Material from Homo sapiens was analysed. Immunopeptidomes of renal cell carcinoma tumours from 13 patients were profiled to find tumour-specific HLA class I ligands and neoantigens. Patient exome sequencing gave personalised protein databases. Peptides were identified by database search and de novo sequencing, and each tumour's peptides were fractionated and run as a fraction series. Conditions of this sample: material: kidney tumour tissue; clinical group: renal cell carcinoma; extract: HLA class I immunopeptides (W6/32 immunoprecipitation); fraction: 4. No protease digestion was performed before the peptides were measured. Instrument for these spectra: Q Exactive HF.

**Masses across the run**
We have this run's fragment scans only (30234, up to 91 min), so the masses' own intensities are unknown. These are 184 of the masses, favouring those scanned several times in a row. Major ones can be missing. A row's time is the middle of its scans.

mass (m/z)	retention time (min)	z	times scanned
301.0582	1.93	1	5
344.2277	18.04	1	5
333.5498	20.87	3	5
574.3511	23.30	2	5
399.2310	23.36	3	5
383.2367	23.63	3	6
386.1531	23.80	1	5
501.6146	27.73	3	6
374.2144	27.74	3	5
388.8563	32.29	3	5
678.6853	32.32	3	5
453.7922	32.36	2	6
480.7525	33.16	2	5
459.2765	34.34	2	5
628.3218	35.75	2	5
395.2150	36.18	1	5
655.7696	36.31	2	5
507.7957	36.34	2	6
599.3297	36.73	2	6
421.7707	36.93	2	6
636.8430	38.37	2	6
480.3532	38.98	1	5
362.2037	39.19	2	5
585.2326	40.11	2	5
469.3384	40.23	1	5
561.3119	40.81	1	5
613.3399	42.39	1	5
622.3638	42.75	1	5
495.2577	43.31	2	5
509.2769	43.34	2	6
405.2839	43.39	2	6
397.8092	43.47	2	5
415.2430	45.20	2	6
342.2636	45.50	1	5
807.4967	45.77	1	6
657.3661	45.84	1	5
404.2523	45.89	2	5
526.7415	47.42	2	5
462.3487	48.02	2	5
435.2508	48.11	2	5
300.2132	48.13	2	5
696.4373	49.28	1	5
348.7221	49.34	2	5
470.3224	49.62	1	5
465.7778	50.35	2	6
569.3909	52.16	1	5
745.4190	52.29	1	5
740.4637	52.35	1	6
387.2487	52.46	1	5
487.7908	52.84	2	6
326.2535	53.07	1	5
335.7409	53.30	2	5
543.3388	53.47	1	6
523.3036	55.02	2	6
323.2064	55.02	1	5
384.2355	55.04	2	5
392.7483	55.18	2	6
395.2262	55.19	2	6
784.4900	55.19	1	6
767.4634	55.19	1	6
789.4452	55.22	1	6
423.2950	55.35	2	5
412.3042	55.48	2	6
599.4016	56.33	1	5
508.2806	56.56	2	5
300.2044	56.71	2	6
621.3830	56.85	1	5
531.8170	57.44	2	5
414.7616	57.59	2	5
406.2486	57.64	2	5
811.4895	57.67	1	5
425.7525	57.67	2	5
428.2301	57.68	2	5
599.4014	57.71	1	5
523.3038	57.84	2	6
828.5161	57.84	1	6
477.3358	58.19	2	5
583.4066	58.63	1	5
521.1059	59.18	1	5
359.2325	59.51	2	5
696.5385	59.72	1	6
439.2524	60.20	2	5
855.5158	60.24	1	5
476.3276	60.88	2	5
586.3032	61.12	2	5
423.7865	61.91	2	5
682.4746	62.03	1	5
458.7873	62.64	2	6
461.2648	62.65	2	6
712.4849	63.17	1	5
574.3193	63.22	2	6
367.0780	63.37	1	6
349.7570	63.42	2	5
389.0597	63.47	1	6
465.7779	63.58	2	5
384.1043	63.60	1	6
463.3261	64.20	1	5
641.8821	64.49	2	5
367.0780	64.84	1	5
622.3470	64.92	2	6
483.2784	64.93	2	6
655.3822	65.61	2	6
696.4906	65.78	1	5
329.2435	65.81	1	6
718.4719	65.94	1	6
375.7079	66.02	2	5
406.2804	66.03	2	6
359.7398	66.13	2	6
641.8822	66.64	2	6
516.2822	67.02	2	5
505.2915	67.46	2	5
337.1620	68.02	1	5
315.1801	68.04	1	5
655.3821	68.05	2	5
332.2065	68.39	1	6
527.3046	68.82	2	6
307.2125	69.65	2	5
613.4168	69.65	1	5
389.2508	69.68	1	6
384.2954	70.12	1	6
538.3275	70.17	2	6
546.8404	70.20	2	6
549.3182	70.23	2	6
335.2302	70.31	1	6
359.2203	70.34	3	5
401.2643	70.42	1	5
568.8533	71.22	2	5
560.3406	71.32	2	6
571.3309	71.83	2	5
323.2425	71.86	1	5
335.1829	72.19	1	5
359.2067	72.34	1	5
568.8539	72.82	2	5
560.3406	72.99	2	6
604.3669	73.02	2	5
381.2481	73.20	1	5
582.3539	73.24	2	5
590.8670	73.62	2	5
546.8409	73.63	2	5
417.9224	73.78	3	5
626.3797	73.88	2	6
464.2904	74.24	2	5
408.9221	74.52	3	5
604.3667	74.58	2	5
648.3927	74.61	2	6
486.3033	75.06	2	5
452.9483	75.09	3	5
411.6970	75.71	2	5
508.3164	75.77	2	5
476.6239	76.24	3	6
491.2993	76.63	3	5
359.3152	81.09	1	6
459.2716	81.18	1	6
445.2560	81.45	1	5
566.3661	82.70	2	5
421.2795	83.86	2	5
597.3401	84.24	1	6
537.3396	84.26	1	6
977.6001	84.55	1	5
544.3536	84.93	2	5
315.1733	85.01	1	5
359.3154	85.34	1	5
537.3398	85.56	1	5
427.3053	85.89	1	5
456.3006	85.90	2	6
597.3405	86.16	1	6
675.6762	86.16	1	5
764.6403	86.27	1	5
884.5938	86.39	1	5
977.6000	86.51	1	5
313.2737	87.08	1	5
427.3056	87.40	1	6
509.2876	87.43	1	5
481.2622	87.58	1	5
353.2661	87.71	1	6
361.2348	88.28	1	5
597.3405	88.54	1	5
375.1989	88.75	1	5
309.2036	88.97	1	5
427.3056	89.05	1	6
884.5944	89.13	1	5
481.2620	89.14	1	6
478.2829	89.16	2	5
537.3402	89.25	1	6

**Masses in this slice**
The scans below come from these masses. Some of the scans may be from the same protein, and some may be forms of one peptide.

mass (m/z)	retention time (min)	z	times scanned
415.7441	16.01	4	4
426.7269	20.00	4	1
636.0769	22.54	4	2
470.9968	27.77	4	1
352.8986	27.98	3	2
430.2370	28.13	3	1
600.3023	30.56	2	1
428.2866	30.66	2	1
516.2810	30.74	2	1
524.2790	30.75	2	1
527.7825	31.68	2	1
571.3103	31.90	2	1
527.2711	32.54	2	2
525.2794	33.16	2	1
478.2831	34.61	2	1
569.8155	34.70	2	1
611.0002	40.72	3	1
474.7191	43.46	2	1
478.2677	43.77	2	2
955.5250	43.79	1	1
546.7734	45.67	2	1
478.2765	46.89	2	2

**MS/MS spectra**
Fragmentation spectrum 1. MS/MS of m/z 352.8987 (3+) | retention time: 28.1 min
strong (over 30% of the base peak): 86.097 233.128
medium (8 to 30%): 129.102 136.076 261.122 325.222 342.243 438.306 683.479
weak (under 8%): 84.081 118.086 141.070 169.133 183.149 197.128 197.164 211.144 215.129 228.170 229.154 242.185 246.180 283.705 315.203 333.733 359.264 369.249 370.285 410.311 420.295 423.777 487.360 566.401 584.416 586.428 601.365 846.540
Ion assignments:
m/z 118.09: y1 +V
m/z 246.18: y2 +K
m/z 359.26: y3 +I
m/z 487.36: y4 +K
m/z 586.43: y5 +V
m/z 683.48: y6 +P
m/z 342.24: y6++
m/z 846.54: y7 +Y
m/z 423.78: y7++
m/z 315.20: y8+++ +P
m/z 211.14: b2 +LP
m/z 228.17: y2-H2O
m/z 229.15: y2-NH3
m/z 333.73: y6-NH3++
m/z 183.15: a2
m/z 169.13: int(PV-CO)
m/z 197.13: int(PV)
m/z 233.13: int(PY-CO)
m/z 242.19: int(KI)
m/z 261.12: int(PY)
m/z 325.22: int(PVK)
m/z 438.31: int(PVKI)
m/z 566.40: int(PVKIK)
m/z 84.08: Imm-K-NH3
m/z 86.10: Imm-L/I
m/z 136.08: Imm-Y
Peptide: LPYPVKIKV 99%
Protein: Very-long-chain (3R)-3-hydroxyacyl-CoA dehydratase 3 (HACD3, Q9P035)

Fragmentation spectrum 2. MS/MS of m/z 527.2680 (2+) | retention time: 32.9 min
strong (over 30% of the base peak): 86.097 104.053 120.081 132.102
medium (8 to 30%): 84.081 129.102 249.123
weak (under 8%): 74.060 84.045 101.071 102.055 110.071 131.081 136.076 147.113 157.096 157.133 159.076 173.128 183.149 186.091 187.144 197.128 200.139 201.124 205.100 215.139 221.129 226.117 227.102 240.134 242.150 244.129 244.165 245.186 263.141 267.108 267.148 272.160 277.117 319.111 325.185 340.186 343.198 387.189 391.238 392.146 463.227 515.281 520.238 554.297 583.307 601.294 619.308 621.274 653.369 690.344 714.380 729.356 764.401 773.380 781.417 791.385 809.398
Ion assignments:
m/z 132.10: y1 +L
m/z 263.14: y2 +M
m/z 277.12: b2 +FE
m/z 392.15: b3 +D
m/z 520.24: b4 +K
m/z 619.31: b5 +V
m/z 690.34: b6 +A
m/z 791.39: b7 +T
m/z 601.29: b5-H2O
m/z 773.38: b7-H2O
m/z 387.19: b7-H2O++
m/z 249.12: a2
m/z 244.13: int(DK)
m/z 272.16: int(VAT)
m/z 343.20: int(DKV)
m/z 74.06: Imm-T
m/z 84.05: Imm-E-H2O
m/z 84.08: Imm-K-NH3
m/z 86.10: Imm-L/I
m/z 102.06: Imm-E
m/z 104.05: Imm-M
m/z 120.08: Imm-F
Peptide: FEDKVATML 99%
Protein: KICSTOR complex protein SZT2 (SZT2, Q5T011)

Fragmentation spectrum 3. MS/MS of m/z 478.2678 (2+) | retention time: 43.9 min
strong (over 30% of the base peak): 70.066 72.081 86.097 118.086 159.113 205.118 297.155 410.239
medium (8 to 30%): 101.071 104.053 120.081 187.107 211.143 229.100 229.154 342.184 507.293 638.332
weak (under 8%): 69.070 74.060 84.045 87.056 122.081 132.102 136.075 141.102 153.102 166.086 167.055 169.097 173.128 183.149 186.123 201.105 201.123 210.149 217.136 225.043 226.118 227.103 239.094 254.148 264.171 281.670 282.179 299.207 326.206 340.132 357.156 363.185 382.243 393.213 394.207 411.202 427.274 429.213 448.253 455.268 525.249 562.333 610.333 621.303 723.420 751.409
Ion assignments:
m/z 118.09: y1 +V
m/z 205.12: y2 +S
m/z 211.14: b2 +LP
m/z 282.18: b3 +A
m/z 410.24: b4 +Q
m/z 507.29: b5 +P
m/z 638.33: b6 +M
m/z 751.41: b7 +I
m/z 187.11: y2-H2O
m/z 264.17: b3-H2O
m/z 393.21: b4-NH3
m/z 621.30: b6-NH3
m/z 183.15: a2
m/z 382.24: a4
m/z 610.33: a6
m/z 723.42: a7
m/z 141.10: int(PA-CO)
m/z 169.10: int(PA)
m/z 173.13: int(IS-CO)
m/z 201.11: int(PM-CO)
m/z 201.12: int(IS)
m/z 226.12: int(QP)
m/z 229.10: int(PM)
m/z 297.16: int(PAQ)
m/z 342.18: int(PMI)
m/z 357.16: int(QPM)
m/z 394.21: int(PAQP)
m/z 429.21: int(PMIS)
m/z 525.25: int(PAQPM)
m/z 70.07: Imm-P
m/z 72.08: Imm-V
m/z 84.05: Imm-Q-NH3
m/z 86.10: Imm-L/I
m/z 101.07: Imm-Q
m/z 104.05: Imm-M
Peptide: LPAQPMISV 99%
Protein: Kynurenine 3-monooxygenase (KMO, O15229)

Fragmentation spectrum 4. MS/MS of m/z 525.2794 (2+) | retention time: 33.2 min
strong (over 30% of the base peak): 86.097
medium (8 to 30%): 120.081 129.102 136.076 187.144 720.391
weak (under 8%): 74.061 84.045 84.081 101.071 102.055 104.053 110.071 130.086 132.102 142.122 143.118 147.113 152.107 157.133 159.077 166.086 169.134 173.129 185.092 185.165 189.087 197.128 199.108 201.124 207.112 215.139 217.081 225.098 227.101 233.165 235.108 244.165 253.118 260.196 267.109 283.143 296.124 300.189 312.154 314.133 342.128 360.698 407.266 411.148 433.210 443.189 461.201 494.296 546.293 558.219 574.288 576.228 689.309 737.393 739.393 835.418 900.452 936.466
Ion assignments:
m/z 147.11: y1 +K
m/z 260.20: y2 +L
m/z 407.27: y3 +F
m/z 494.30: y4 +S
m/z 720.39: y6 +PE
m/z 360.70: y6++
m/z 835.42: y7 +D
m/z 936.47: y8 +T
m/z 215.14: b2 +IT
m/z 129.10: y1-H2O
m/z 130.09: y1-NH3
m/z 197.13: b2-H2O
m/z 312.15: b3-H2O
m/z 187.14: a2
m/z 189.09: int(TD-CO)
m/z 199.11: int(PE-CO)
m/z 207.11: int(SF-CO)
m/z 217.08: int(TD)
m/z 227.10: int(PE)
m/z 235.11: int(SF)
m/z 296.12: int(TDP-H2O)
m/z 314.13: int(TDP)
m/z 342.13: int(DPE)
m/z 461.20: int(PESF)
m/z 574.29: int(PESFL)
m/z 74.06: Imm-T
m/z 84.05: Imm-E-H2O
m/z 84.08: Imm-K-NH3
m/z 86.10: Imm-L/I
m/z 102.06: Imm-E
m/z 120.08: Imm-F
Peptide: ITDPESFLK 99%
Protein: E3 ubiquitin-protein ligase UBR4 (UBR4, Q5T4S7)

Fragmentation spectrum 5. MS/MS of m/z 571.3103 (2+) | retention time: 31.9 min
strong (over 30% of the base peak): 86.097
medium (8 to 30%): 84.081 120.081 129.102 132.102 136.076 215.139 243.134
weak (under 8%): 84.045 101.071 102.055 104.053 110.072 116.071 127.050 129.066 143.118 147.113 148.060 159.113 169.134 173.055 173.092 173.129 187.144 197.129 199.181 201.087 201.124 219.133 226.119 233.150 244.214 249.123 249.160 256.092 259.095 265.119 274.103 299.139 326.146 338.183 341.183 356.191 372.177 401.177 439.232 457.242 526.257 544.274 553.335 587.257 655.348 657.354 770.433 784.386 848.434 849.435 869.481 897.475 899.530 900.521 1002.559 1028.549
Ion assignments:
m/z 132.10: y1 +L
m/z 219.13: y2 +S
m/z 356.19: y3 +H
m/z 457.24: y4 +T
m/z 544.27: y5 +S
m/z 657.35: y6 +I
m/z 770.43: y7 +I
m/z 243.13: b2 +IE
m/z 372.18: b3 +E
m/z 201.12: y2-H2O
m/z 338.18: y3-H2O
m/z 439.23: y4-H2O
m/z 526.26: y5-H2O
m/z 215.14: a2
m/z 326.15: int(STH)
m/z 84.05: Imm-E-H2O
m/z 86.10: Imm-L/I
m/z 102.06: Imm-E
m/z 110.07: Imm-H
Peptide: IEEIISTHSL 99%
Protein: Ras GTPase-activating-like protein IQGAP2 (IQGAP2, Q13576)

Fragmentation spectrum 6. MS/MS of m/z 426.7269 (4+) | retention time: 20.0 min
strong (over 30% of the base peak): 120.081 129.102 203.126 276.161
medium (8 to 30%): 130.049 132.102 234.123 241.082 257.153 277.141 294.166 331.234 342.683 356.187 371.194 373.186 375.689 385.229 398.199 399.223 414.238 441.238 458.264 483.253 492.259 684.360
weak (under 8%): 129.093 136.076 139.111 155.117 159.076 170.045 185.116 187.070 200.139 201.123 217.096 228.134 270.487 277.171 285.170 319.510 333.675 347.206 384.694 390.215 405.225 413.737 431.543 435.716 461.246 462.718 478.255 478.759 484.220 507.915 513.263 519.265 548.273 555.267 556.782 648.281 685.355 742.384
Ion assignments:
m/z 132.10: y1 +L
m/z 331.23: y3 +KA
m/z 294.17: b2 +HR
m/z 441.24: b3 +F
m/z 285.17: b4++ +K
m/z 684.36: b5 +D
m/z 342.68: b5++
m/z 399.22: b6++ +L
m/z 492.26: b8++ +GE
m/z 556.78: b9++ +E
m/z 276.16: b2-H2O
m/z 277.14: b2-NH3
m/z 333.68: b5-H2O++
m/z 390.22: b6-H2O++
m/z 483.25: b8-H2O++
m/z 548.27: b9-NH3++
m/z 742.38: b12-H2O++
m/z 347.21: int(FKA)
m/z 414.24: int(KDLG)
m/z 120.08: Imm-F
Peptide: HRFKDLGEENFKAL 98%
Protein: Albumin (ALB, P02768)

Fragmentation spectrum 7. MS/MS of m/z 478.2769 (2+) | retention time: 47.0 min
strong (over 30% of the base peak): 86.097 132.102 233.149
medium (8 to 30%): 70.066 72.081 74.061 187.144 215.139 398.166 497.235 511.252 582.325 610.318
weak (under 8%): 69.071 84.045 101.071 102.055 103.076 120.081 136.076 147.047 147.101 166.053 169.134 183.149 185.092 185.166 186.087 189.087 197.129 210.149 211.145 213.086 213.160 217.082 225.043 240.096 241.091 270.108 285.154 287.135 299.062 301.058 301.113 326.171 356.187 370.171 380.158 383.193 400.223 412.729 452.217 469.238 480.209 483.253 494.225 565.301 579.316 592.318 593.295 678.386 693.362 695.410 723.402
Ion assignments:
m/z 132.10: y1 +I
m/z 233.15: y2 +T
m/z 211.15: b2 +LP
m/z 326.17: b3 +D
m/z 383.19: b4 +G
m/z 511.25: b5 +Q
m/z 610.32: b6 +V
m/z 723.40: b7 +I
m/z 215.14: y2-H2O
m/z 494.23: b5-NH3
m/z 593.30: b6-NH3
m/z 183.15: a2
m/z 483.25: a5
m/z 582.33: a6
m/z 695.41: a7
m/z 185.09: int(PD-CO)
m/z 185.17: int(VI-CO)
m/z 186.09: int(GQ)
m/z 213.09: int(PD)
m/z 213.16: int(VI)
m/z 270.11: int(PDG)
m/z 285.15: int(GQV)
m/z 301.11: int(DGQ)
m/z 398.17: int(PDGQ)
m/z 497.24: int(PDGQV)
m/z 70.07: Imm-P
m/z 72.08: Imm-V
m/z 74.06: Imm-T
m/z 84.05: Imm-Q-NH3
m/z 86.10: Imm-L/I
m/z 101.07: Imm-Q
Peptide: LPDGQVITI 99%
Protein: Actin, cytoplasmic 2 (ACTG1, P63261) (or a close relative)

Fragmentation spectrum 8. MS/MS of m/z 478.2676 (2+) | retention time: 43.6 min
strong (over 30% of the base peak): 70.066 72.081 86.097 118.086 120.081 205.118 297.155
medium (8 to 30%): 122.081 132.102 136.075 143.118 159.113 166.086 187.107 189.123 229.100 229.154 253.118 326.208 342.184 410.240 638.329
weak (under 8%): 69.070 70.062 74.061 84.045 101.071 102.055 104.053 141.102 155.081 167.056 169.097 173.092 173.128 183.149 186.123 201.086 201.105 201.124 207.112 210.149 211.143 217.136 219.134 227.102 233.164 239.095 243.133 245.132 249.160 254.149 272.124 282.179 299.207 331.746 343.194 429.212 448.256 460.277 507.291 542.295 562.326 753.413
The same precursor as scan 3 and at about the same time. The peaks in common include scan 3's b2, b3, b4, b5, b6, y1 and y2.
Ion assignments:
m/z 118.09: y1 +V
m/z 205.12: y2 +S
m/z 211.14: b2 +LP
m/z 282.18: b3 +A
m/z 410.24: b4 +Q
m/z 507.29: b5 +P
m/z 638.33: b6 +M
m/z 187.11: y2-H2O
m/z 183.15: a2
m/z 141.10: int(PA-CO)
m/z 169.10: int(PA)
m/z 173.13: int(IS-CO)
m/z 201.11: int(PM-CO)
m/z 201.12: int(IS)
m/z 217.14: int(MI-CO)
m/z 229.10: int(PM)
m/z 245.13: int(MI)
m/z 297.16: int(PAQ)
m/z 342.18: int(PMI)
m/z 70.07: Imm-P
m/z 72.08: Imm-V
m/z 84.05: Imm-Q-NH3
m/z 86.10: Imm-L/I
m/z 101.07: Imm-Q
m/z 104.05: Imm-M
Peptide: LPAQPMISV 99%
Protein: Kynurenine 3-monooxygenase (KMO, O15229)

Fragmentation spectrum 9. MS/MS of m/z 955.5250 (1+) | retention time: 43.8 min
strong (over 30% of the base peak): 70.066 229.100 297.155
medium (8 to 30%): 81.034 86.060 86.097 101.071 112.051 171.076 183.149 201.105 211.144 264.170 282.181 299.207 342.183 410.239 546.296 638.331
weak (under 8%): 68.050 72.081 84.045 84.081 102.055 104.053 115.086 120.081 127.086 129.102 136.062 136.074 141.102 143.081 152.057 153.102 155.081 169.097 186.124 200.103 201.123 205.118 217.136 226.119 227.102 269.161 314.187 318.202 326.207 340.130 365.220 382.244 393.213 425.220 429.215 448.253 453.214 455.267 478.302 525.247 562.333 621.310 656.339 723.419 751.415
The same neutral mass as scan 8, in a different charge state and at about the same time. Recurring here: that scan's b2, b3, b4, b6 and y2.
Ion assignments:
m/z 205.12: y2 +SV
m/z 318.20: y3 +I
m/z 546.30: y5 +PM
m/z 211.14: b2 +LP
m/z 282.18: b3 +A
m/z 410.24: b4 +Q
m/z 638.33: b6 +PM
m/z 751.42: b7 +I
m/z 656.34: y6-H2O
m/z 393.21: b4-NH3
m/z 621.31: b6-NH3
m/z 183.15: a2
m/z 382.24: a4
m/z 723.42: a7
m/z 297.16: int(PAQ)
m/z 342.18: int(PMI)
m/z 429.22: int(PMIS)
m/z 525.25: int(PAQPM)
m/z 70.07: Imm-P
m/z 72.08: Imm-V
m/z 84.05: Imm-Q-NH3
m/z 86.10: Imm-L/I
m/z 101.07: Imm-Q
m/z 104.05: Imm-M
Peptide: LPAQPMISV 99%
Protein: Kynurenine 3-monooxygenase (KMO, O15229)

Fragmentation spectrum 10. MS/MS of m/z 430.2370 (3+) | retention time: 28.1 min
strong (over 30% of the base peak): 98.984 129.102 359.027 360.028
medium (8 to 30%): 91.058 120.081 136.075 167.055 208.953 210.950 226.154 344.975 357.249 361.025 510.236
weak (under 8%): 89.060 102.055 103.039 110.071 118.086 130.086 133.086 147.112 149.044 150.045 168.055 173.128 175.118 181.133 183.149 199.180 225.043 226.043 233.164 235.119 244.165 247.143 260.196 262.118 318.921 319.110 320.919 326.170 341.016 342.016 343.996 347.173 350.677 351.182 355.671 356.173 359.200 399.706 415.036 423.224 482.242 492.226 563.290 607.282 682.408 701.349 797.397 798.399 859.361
Ion assignments:
m/z 260.20: y2 +KL
m/z 357.25: y3 +P
m/z 682.41: y6 +PLD
m/z 347.17: b3 +KSM
m/z 510.24: b4 +Y
m/z 492.23: b4-H2O
m/z 482.24: a4
m/z 136.08: Imm-Y
Peptide: KSMYPPLDPKL 90%
Protein: Transmembrane protein 98 (TMEM98, Q9Y2Y6)

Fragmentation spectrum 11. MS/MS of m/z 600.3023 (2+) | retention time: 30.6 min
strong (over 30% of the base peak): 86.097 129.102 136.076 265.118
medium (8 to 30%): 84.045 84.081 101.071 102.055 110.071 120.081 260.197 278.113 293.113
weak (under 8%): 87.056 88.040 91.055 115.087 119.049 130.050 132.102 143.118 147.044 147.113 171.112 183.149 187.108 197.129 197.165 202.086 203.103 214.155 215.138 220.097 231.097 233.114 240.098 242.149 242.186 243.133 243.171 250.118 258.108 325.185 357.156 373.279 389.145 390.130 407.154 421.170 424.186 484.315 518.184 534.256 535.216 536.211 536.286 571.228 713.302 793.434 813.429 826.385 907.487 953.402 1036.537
Ion assignments:
m/z 132.10: y1 +L
m/z 260.20: y2 +K
m/z 373.28: y3 +I
m/z 793.43: y6 +YEQ
m/z 907.49: y7 +N
m/z 1036.54: y8 +E
m/z 293.11: b2 +YE
m/z 407.15: b3 +N
m/z 242.19: y2-H2O
m/z 243.17: y2-NH3
m/z 484.32: y4-NH3
m/z 389.15: b3-H2O
m/z 390.13: b3-NH3
m/z 265.12: a2
m/z 214.16: int(QI-CO)
m/z 240.10: int(EQ-H2O)
m/z 242.15: int(QI)
m/z 250.12: int(NY-CO)
m/z 258.11: int(EQ)
m/z 278.11: int(NY)
m/z 421.17: int(YEQ)
m/z 534.26: int(YEQI)
m/z 535.22: int(NYEQ)
m/z 84.05: Imm-E-H2O
m/z 84.08: Imm-K-NH3
m/z 86.10: Imm-L/I
m/z 87.06: Imm-N
m/z 101.07: Imm-Q
m/z 102.06: Imm-E
m/z 136.08: Imm-Y
Peptide: YENYEQIKL 99%
Protein: E3 ubiquitin-protein ligase TTC3 (TTC3, P53804)

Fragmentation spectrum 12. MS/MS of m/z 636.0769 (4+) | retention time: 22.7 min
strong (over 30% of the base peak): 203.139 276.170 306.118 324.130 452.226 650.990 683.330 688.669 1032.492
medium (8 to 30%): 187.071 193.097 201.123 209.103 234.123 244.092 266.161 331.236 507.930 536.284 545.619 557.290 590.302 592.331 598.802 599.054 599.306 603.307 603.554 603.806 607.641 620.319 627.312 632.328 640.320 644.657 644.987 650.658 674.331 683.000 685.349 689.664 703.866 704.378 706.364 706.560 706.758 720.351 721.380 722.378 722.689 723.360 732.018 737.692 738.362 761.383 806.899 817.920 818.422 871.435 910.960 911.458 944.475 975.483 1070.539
Relative to scan 6, this peptide measures about 837.40 Da heavier. Recurring here: that scan's y3. Shifted by that mass, divided by the ion's charge: scan 6's b4++ to 703.87 (b12++ here), b5++ to 761.38 (b13++ here), b6++ to 817.92 (b14++ here), b8++ to 910.96 (b16++ here).
Ion assignments:
m/z 203.14: y2 +AL
m/z 331.24: y3 +K
m/z 721.38: y6 +ENF
m/z 632.33: y11++
m/z 187.07: b2 +DA
m/z 324.13: b3 +H
m/z 452.23: b4 +K
m/z 975.48: b9
m/z 703.87: b12++ +RFK
m/z 761.38: b13++ +D
m/z 507.93: b13+++
m/z 817.92: b14++ +L
m/z 545.62: b14+++
m/z 910.96: b16++ +GE
m/z 607.64: b16+++
m/z 650.66: b17+++ +E
m/z 1032.49: b18++ +N
m/z 688.67: b18+++
m/z 737.69: b19+++ +F
m/z 306.12: b3-H2O
m/z 557.29: b10-H2O++
m/z 209.10: int(AH)
m/z 244.09: int(EN)
m/z 266.16: int(HK)
m/z 276.17: int(FK)
m/z 650.99: b17+++ isotope
m/z 818.42: b14++ isotope
m/z 911.46: b16++ isotope
Peptide: DAHKSEVAHRFKDLGEENFKAL 99%
Protein: Albumin (ALB, P02768)

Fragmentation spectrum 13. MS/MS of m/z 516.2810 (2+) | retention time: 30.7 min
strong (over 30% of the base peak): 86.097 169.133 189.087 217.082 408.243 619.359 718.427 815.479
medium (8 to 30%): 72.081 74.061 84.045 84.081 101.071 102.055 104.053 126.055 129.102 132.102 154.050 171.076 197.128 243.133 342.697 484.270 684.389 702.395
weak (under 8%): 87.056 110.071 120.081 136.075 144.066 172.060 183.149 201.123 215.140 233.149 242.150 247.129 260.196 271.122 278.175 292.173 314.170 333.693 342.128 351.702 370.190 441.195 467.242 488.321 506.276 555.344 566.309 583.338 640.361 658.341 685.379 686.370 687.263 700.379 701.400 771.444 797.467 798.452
Ion assignments:
m/z 132.10: y1 +L
m/z 233.15: y2 +T
m/z 488.32: y4 +RV
m/z 619.36: y5 +M
m/z 718.43: y6 +V
m/z 815.48: y7 +P
m/z 408.24: y7++
m/z 217.08: b2 +SE
m/z 215.14: y2-H2O
m/z 701.40: y6-NH3
m/z 797.47: y7-H2O
m/z 798.45: y7-NH3
m/z 189.09: a2
m/z 169.13: int(PV-CO)
m/z 197.13: int(PV)
m/z 201.12: int(VT)
m/z 484.27: int(PVMR)
m/z 583.34: int(PVMRV)
m/z 684.39: int(PVMRVT)
m/z 72.08: Imm-V
m/z 74.06: Imm-T
m/z 84.05: Imm-E-H2O
m/z 86.10: Imm-L/I
m/z 102.06: Imm-E
m/z 104.05: Imm-M
Peptide: SEPVMRVTL 99%
Protein: Stonin-2 (STON2, Q8WXE9)

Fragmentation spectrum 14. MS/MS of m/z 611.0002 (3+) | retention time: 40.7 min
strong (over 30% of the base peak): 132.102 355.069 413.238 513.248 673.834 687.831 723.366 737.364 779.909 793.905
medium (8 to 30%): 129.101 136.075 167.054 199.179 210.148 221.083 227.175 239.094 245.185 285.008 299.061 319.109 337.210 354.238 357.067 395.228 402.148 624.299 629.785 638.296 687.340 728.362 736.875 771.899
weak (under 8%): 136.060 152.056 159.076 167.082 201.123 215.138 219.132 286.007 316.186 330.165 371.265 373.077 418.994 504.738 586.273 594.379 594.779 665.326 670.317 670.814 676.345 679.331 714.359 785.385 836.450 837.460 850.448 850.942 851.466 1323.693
Ion assignments:
m/z 132.10: y1 +L
m/z 245.19: y2 +L
m/z 851.47: y14++
m/z 676.35: b5
m/z 513.25: b8++ +HPD
m/z 594.78: b9++ +Y
m/z 638.30: b10++ +S
m/z 687.83: b11++ +V
m/z 737.36: b12++ +V
m/z 793.91: b13++ +L
m/z 850.45: b14++ +L
m/z 227.18: y2-H2O
m/z 330.17: b5-NH3++
m/z 504.74: b8-NH3++
m/z 629.79: b10-NH3++
m/z 728.36: b12-H2O++
m/z 785.39: b13-NH3++
m/z 136.08: Imm-Y
m/z 850.94: b14++ isotope
Peptide: EYARRHPDYSVVLLL 99%
Protein: Albumin (ALB, P02768)

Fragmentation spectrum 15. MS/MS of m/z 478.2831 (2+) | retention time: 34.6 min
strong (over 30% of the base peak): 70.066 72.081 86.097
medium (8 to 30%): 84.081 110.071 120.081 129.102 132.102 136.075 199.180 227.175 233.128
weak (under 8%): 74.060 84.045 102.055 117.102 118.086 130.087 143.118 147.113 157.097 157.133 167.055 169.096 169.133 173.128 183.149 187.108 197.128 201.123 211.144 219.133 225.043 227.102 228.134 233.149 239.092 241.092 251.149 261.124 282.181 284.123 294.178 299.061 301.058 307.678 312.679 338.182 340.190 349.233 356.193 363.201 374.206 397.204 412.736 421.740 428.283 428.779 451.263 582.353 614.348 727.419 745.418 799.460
Ion assignments:
m/z 118.09: y1 +V
m/z 219.13: y2 +T
m/z 356.19: y3 +H
m/z 582.35: y5 +II
m/z 745.42: y6 +Y
m/z 421.74: y7++ +P
m/z 211.14: b2 +IP
m/z 374.21: b3 +Y
m/z 201.12: y2-H2O
m/z 338.18: y3-H2O
m/z 451.26: y4-H2O
m/z 727.42: y6-H2O
m/z 412.74: y7-H2O++
m/z 183.15: a2
m/z 199.18: int(II-CO)
m/z 227.18: int(II)
m/z 233.13: int(PY-CO)
m/z 251.15: int(IH)
m/z 261.12: int(PY)
m/z 70.07: Imm-P
m/z 72.08: Imm-V
m/z 74.06: Imm-T
m/z 86.10: Imm-L/I
m/z 110.07: Imm-H
m/z 136.08: Imm-Y
Peptide: IPYIIHTV 98%
Protein: E3 ubiquitin-protein ligase UBR4 (UBR4, Q5T4S7)

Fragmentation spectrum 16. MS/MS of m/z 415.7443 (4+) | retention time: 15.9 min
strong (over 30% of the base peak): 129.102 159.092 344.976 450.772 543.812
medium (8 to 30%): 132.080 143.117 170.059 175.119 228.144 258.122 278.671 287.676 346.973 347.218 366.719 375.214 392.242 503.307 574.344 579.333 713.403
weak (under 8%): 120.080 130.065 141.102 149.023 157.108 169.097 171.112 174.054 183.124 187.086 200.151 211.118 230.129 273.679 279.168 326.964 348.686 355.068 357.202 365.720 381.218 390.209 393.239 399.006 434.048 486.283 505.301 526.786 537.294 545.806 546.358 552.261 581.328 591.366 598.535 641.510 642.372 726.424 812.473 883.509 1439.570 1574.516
Ion assignments:
m/z 175.12: y1 +R
m/z 390.21: y3 +SQ
m/z 365.72: y6++ +ARL
m/z 450.77: y8++ +AV
m/z 543.81: y9++ +W
m/z 228.14: b2 +RA
m/z 375.21: b3 +F
m/z 503.31: b4 +K
m/z 574.34: b5 +A
m/z 287.68: b5++
m/z 579.33: b10++
m/z 157.11: y1-H2O
m/z 642.37: y5-NH3
m/z 713.40: y6-NH3
m/z 812.47: y7-NH3
m/z 883.51: y8-NH3
m/z 211.12: b2-NH3
m/z 357.20: b3-H2O
m/z 486.28: b4-NH3
m/z 278.67: b5-H2O++
m/z 200.15: a2
m/z 347.22: a3
m/z 143.12: int(AV-CO)
m/z 171.11: int(AV)
m/z 230.13: int(AW-CO)
m/z 258.12: int(AW)
m/z 120.08: Imm-F
m/z 159.09: Imm-W
Peptide: RAFKAWAVARLSQR 99%
Protein: Albumin (ALB, P02768)

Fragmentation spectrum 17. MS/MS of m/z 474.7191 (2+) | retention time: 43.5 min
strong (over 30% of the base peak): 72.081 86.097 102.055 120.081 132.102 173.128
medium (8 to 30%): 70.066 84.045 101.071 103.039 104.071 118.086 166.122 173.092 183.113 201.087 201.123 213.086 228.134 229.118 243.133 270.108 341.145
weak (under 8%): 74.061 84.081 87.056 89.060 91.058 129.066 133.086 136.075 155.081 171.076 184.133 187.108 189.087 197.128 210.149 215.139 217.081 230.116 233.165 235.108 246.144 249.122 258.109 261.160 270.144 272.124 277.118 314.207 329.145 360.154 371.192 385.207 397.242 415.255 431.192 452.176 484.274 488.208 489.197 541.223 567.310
Ion assignments:
m/z 132.10: y1 +L
m/z 201.09: b2 +AE
m/z 272.12: b3 +A
m/z 329.15: b4 +G
m/z 541.22: b6 +PD
m/z 243.13: y2-H2O
m/z 173.09: a2
m/z 258.11: int(EAG)
m/z 270.11: int(GPD)
m/z 341.15: int(AGPD)
m/z 360.15: int(PDF)
m/z 489.20: int(PDFE)
m/z 70.07: Imm-P
m/z 84.05: Imm-E-H2O
m/z 86.10: Imm-L/I
m/z 102.06: Imm-E
m/z 120.08: Imm-F
Peptide: AEAGPDFEL 95%
Protein: Rhotekin (RTKN, Q9BST9)

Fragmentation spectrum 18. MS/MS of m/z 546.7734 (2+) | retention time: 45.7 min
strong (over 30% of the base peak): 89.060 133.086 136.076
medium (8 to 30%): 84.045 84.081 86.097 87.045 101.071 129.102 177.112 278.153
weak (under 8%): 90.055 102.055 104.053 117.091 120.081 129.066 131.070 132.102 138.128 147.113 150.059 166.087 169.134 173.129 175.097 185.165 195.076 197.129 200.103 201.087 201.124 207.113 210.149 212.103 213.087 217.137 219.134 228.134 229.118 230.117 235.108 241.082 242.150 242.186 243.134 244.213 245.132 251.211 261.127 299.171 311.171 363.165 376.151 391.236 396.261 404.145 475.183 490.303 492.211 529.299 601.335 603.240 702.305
Ion assignments:
m/z 150.06: y1 +M
m/z 278.15: y2 +K
m/z 391.24: y3 +I
m/z 490.30: y4 +V
m/z 241.08: b2 +[-17.0265]-QE
m/z 404.15: b3 +Y
m/z 475.18: b4 +A
m/z 603.24: b5 +Q
m/z 702.31: b6 +V
m/z 261.13: y2-NH3
m/z 601.34: y5-NH3
m/z 84.05: a1
m/z 213.09: a2
m/z 376.15: a3
m/z 299.17: int(AQV)
m/z 363.17: int(YAQ)
m/z 492.21: int(EYAQ)
m/z 84.08: Imm-K-NH3
m/z 86.10: Imm-L/I
m/z 101.07: Imm-Q
m/z 102.06: Imm-E
m/z 104.05: Imm-M
m/z 136.08: Imm-Y
Peptide: [-17.0265]-QEYAQVIKM 99%
Protein: Eukaryotic translation initiation factor 1A, Y-chromosomal (EIF1AY, O14602) (or a close relative)

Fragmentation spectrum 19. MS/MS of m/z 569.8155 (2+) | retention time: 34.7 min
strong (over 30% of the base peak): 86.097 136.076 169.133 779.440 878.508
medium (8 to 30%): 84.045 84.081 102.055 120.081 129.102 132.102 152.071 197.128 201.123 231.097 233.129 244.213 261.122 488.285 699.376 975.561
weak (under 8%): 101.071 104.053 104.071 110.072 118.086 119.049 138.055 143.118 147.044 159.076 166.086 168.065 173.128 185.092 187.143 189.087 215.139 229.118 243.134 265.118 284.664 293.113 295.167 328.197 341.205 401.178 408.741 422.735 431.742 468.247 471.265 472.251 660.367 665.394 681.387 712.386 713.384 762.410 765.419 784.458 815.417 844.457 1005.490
Ion assignments:
m/z 132.10: y1 +I
m/z 295.17: y2 +Y
m/z 665.39: y5 +TRI
m/z 779.44: y6 +N
m/z 878.51: y7 +V
m/z 975.56: y8 +P
m/z 488.29: y8++
m/z 261.12: b2 +YP
m/z 844.46: b7
m/z 422.74: b7++
m/z 762.41: y6-NH3
m/z 713.38: b6-H2O
m/z 233.13: a2
m/z 169.13: int(PV-CO)
m/z 197.13: int(PV)
m/z 471.27: int(VNTR)
m/z 86.10: Imm-L/I
m/z 136.08: Imm-Y
Peptide: YPVNTRIYI 99%
Protein: Lysosomal alpha-mannosidase (MAN2B1, O00754)

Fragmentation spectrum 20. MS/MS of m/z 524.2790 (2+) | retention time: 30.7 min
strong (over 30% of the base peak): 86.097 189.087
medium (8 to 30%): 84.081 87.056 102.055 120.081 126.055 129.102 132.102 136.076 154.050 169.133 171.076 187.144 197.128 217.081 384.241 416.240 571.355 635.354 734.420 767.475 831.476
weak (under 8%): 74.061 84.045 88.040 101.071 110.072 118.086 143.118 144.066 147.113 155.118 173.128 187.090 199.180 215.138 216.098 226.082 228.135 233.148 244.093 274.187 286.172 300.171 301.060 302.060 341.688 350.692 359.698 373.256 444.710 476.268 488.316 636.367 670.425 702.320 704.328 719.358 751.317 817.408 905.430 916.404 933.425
Relative to scan 13, the neutral mass is about 16.00 Da heavier. Recurring here: that scan's b2, y1, y2 and y4. Moved by the same mass, divided by the ion's charge: scan 13's y5 to 635.35, y6 to 734.42, y7 to 831.48, y7++ to 416.24.
Ion assignments:
m/z 132.10: y1 +L
m/z 233.15: y2 +T
m/z 488.32: y4 +RV
m/z 635.35: y5 +M[+15.9949]
m/z 734.42: y6 +V
m/z 831.48: y7 +P
m/z 416.24: y7++
m/z 217.08: b2 +SE
m/z 215.14: y2-H2O
m/z 571.36: y5-CH4SO
m/z 670.43: y6-CH4SO
m/z 767.48: y7-CH4SO
m/z 384.24: y7-CH4SO++
m/z 189.09: a2
m/z 169.13: int(PV-CO)
m/z 197.13: int(PV)
m/z 74.06: Imm-T
m/z 84.05: Imm-E-H2O
m/z 86.10: Imm-L/I
m/z 102.06: Imm-E
Peptide: SEPVM[+15.9949]RVTL 99%
Protein: Stonin-2 (STON2, Q8WXE9)

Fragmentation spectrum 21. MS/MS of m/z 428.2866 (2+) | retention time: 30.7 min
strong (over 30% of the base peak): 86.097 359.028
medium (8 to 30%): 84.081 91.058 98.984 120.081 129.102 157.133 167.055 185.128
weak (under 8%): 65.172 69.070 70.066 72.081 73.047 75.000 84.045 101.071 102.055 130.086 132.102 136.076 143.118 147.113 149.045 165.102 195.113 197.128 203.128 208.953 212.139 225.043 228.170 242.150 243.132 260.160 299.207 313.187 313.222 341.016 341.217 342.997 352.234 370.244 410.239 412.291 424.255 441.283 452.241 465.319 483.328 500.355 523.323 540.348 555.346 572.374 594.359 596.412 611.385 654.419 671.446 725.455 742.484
Ion assignments:
m/z 132.10: y1 +I
m/z 260.16: y2 +Q
m/z 572.37: y5 +KAL
m/z 671.45: y6 +V
m/z 742.48: y7 +A
m/z 185.13: b2 +IA
m/z 412.29: b4 +VK
m/z 483.33: b5 +A
m/z 596.41: b6 +L
m/z 242.15: y2-H2O
m/z 243.13: y2-NH3
m/z 555.35: y5-NH3
m/z 654.42: y6-NH3
m/z 725.46: y7-NH3
m/z 465.32: b5-H2O
m/z 157.13: a2
m/z 228.17: int(VK)
m/z 299.21: int(AVK)
m/z 313.19: int(ALQ)
m/z 313.22: int(KAL)
m/z 370.24: int(AVKA)
m/z 441.28: int(KALQ)
m/z 72.08: Imm-V
m/z 84.05: Imm-Q-NH3
m/z 84.08: Imm-K-NH3
m/z 86.10: Imm-L/I
m/z 101.07: Imm-Q
Peptide: IAVKALQI 99%
Protein: Protein kintoun (DNAAF2, Q9NVR5)

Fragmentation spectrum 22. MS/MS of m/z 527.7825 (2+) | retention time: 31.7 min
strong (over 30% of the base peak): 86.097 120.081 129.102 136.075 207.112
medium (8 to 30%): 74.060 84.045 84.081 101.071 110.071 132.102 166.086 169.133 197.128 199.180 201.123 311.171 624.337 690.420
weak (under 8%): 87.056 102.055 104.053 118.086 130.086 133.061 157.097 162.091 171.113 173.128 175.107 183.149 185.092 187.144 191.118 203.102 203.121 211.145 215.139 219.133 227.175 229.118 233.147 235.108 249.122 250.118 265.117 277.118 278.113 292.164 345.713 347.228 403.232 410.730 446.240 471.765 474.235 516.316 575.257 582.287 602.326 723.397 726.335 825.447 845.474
Ion assignments:
m/z 132.10: y1 +L
m/z 219.13: y2 +S
m/z 347.23: y3 +K
m/z 624.34: y5 +NY
m/z 723.40: y6 +V
m/z 410.73: y7++ +P
m/z 235.11: b2 +SF
m/z 201.12: y2-H2O
m/z 207.11: a2
m/z 169.13: int(PV-CO)
m/z 197.13: int(PV)
m/z 250.12: int(NY-CO)
m/z 278.11: int(NY)
m/z 292.16: int(YK)
m/z 311.17: int(PVN)
m/z 474.24: int(PVNY)
m/z 602.33: int(PVNYK)
m/z 84.08: Imm-K-NH3
m/z 86.10: Imm-L/I
m/z 87.06: Imm-N
m/z 120.08: Imm-F
m/z 136.08: Imm-Y
Peptide: SFPVNYKSL 99%
Protein: Ectonucleoside triphosphate diphosphohydrolase 4 (ENTPD4, Q9Y227)

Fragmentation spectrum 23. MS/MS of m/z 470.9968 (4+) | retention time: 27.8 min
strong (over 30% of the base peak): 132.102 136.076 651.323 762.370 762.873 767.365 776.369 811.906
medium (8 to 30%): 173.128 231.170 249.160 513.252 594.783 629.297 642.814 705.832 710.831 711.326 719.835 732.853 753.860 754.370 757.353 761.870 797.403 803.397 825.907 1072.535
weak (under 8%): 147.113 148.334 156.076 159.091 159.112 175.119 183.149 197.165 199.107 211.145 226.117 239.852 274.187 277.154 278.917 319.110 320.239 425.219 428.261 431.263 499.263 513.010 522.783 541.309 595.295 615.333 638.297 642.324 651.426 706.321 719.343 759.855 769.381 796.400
Ion assignments:
m/z 132.10: y1 +L
m/z 231.17: y2 +V
m/z 277.15: b2 +LY
m/z 796.40: b6
m/z 651.32: b10++
m/z 732.85: b11++ +Y
m/z 776.37: b12++ +S
m/z 825.91: b13++ +V
m/z 1072.54: b8-NH3
m/z 642.81: b10-NH3++
m/z 767.37: b12-H2O++
m/z 249.16: a2
m/z 136.08: Imm-Y
Peptide: LYEYARRHPDYSVVL 99%
Protein: Albumin (ALB, P02768)

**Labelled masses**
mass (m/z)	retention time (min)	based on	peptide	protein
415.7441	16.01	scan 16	RAFKAWAVARLSQR	ALB
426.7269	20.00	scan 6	HRFKDLGEENFKAL	ALB
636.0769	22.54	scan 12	DAHKSEVAHRFKDLGEENFKAL	ALB
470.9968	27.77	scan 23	LYEYARRHPDYSVVL	ALB
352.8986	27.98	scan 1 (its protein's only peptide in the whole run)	LPYPVKIKV	HACD3 (rests on one peptide)
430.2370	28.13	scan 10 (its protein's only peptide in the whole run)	KSMYPPLDPKL	TMEM98 (rests on one peptide)
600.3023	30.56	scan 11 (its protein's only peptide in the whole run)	YENYEQIKL	TTC3 (rests on one peptide)
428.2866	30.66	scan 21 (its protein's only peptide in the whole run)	IAVKALQI	DNAAF2 (rests on one peptide)
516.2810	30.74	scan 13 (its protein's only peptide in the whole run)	SEPVMRVTL	STON2 (rests on one peptide)
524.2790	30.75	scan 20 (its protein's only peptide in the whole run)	SEPVM[+15.9949]RVTL	STON2 (rests on one peptide)
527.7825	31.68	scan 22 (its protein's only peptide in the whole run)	SFPVNYKSL	ENTPD4 (rests on one peptide)
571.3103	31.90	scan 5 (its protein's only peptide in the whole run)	IEEIISTHSL	IQGAP2 (rests on one peptide)
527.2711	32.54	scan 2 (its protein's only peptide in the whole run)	FEDKVATML	SZT2 (rests on one peptide)
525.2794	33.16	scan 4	ITDPESFLK	UBR4
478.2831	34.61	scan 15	IPYIIHTV	UBR4
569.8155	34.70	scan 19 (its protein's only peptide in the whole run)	YPVNTRIYI	MAN2B1 (rests on one peptide)
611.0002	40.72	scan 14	EYARRHPDYSVVLLL	ALB
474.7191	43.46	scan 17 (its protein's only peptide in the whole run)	AEAGPDFEL	RTKN (rests on one peptide)
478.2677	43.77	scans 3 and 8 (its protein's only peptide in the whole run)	LPAQPMISV	KMO (rests on one peptide)
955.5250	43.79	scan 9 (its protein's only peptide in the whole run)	LPAQPMISV	KMO (rests on one peptide)
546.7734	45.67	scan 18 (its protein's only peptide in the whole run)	[-17.0265]-QEYAQVIKM	EIF1AY (or a close relative) (rests on one peptide)
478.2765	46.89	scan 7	LPDGQVITI	ACTG1 (or a close relative)

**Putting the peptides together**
- Scans 4 and 15: 2 peptides of E3 ubiquitin-protein ligase UBR4 (UBR4, Q5T4S7). These scans cover residues 4990-4997 and 5168-5176 of its 5183 residues.
- Scans 6, 12, 14, 16 and 23: 5 peptides of Albumin (ALB, P02768). These scans cover residues 25-46, 233-246 and 355-371 of its 609 residues.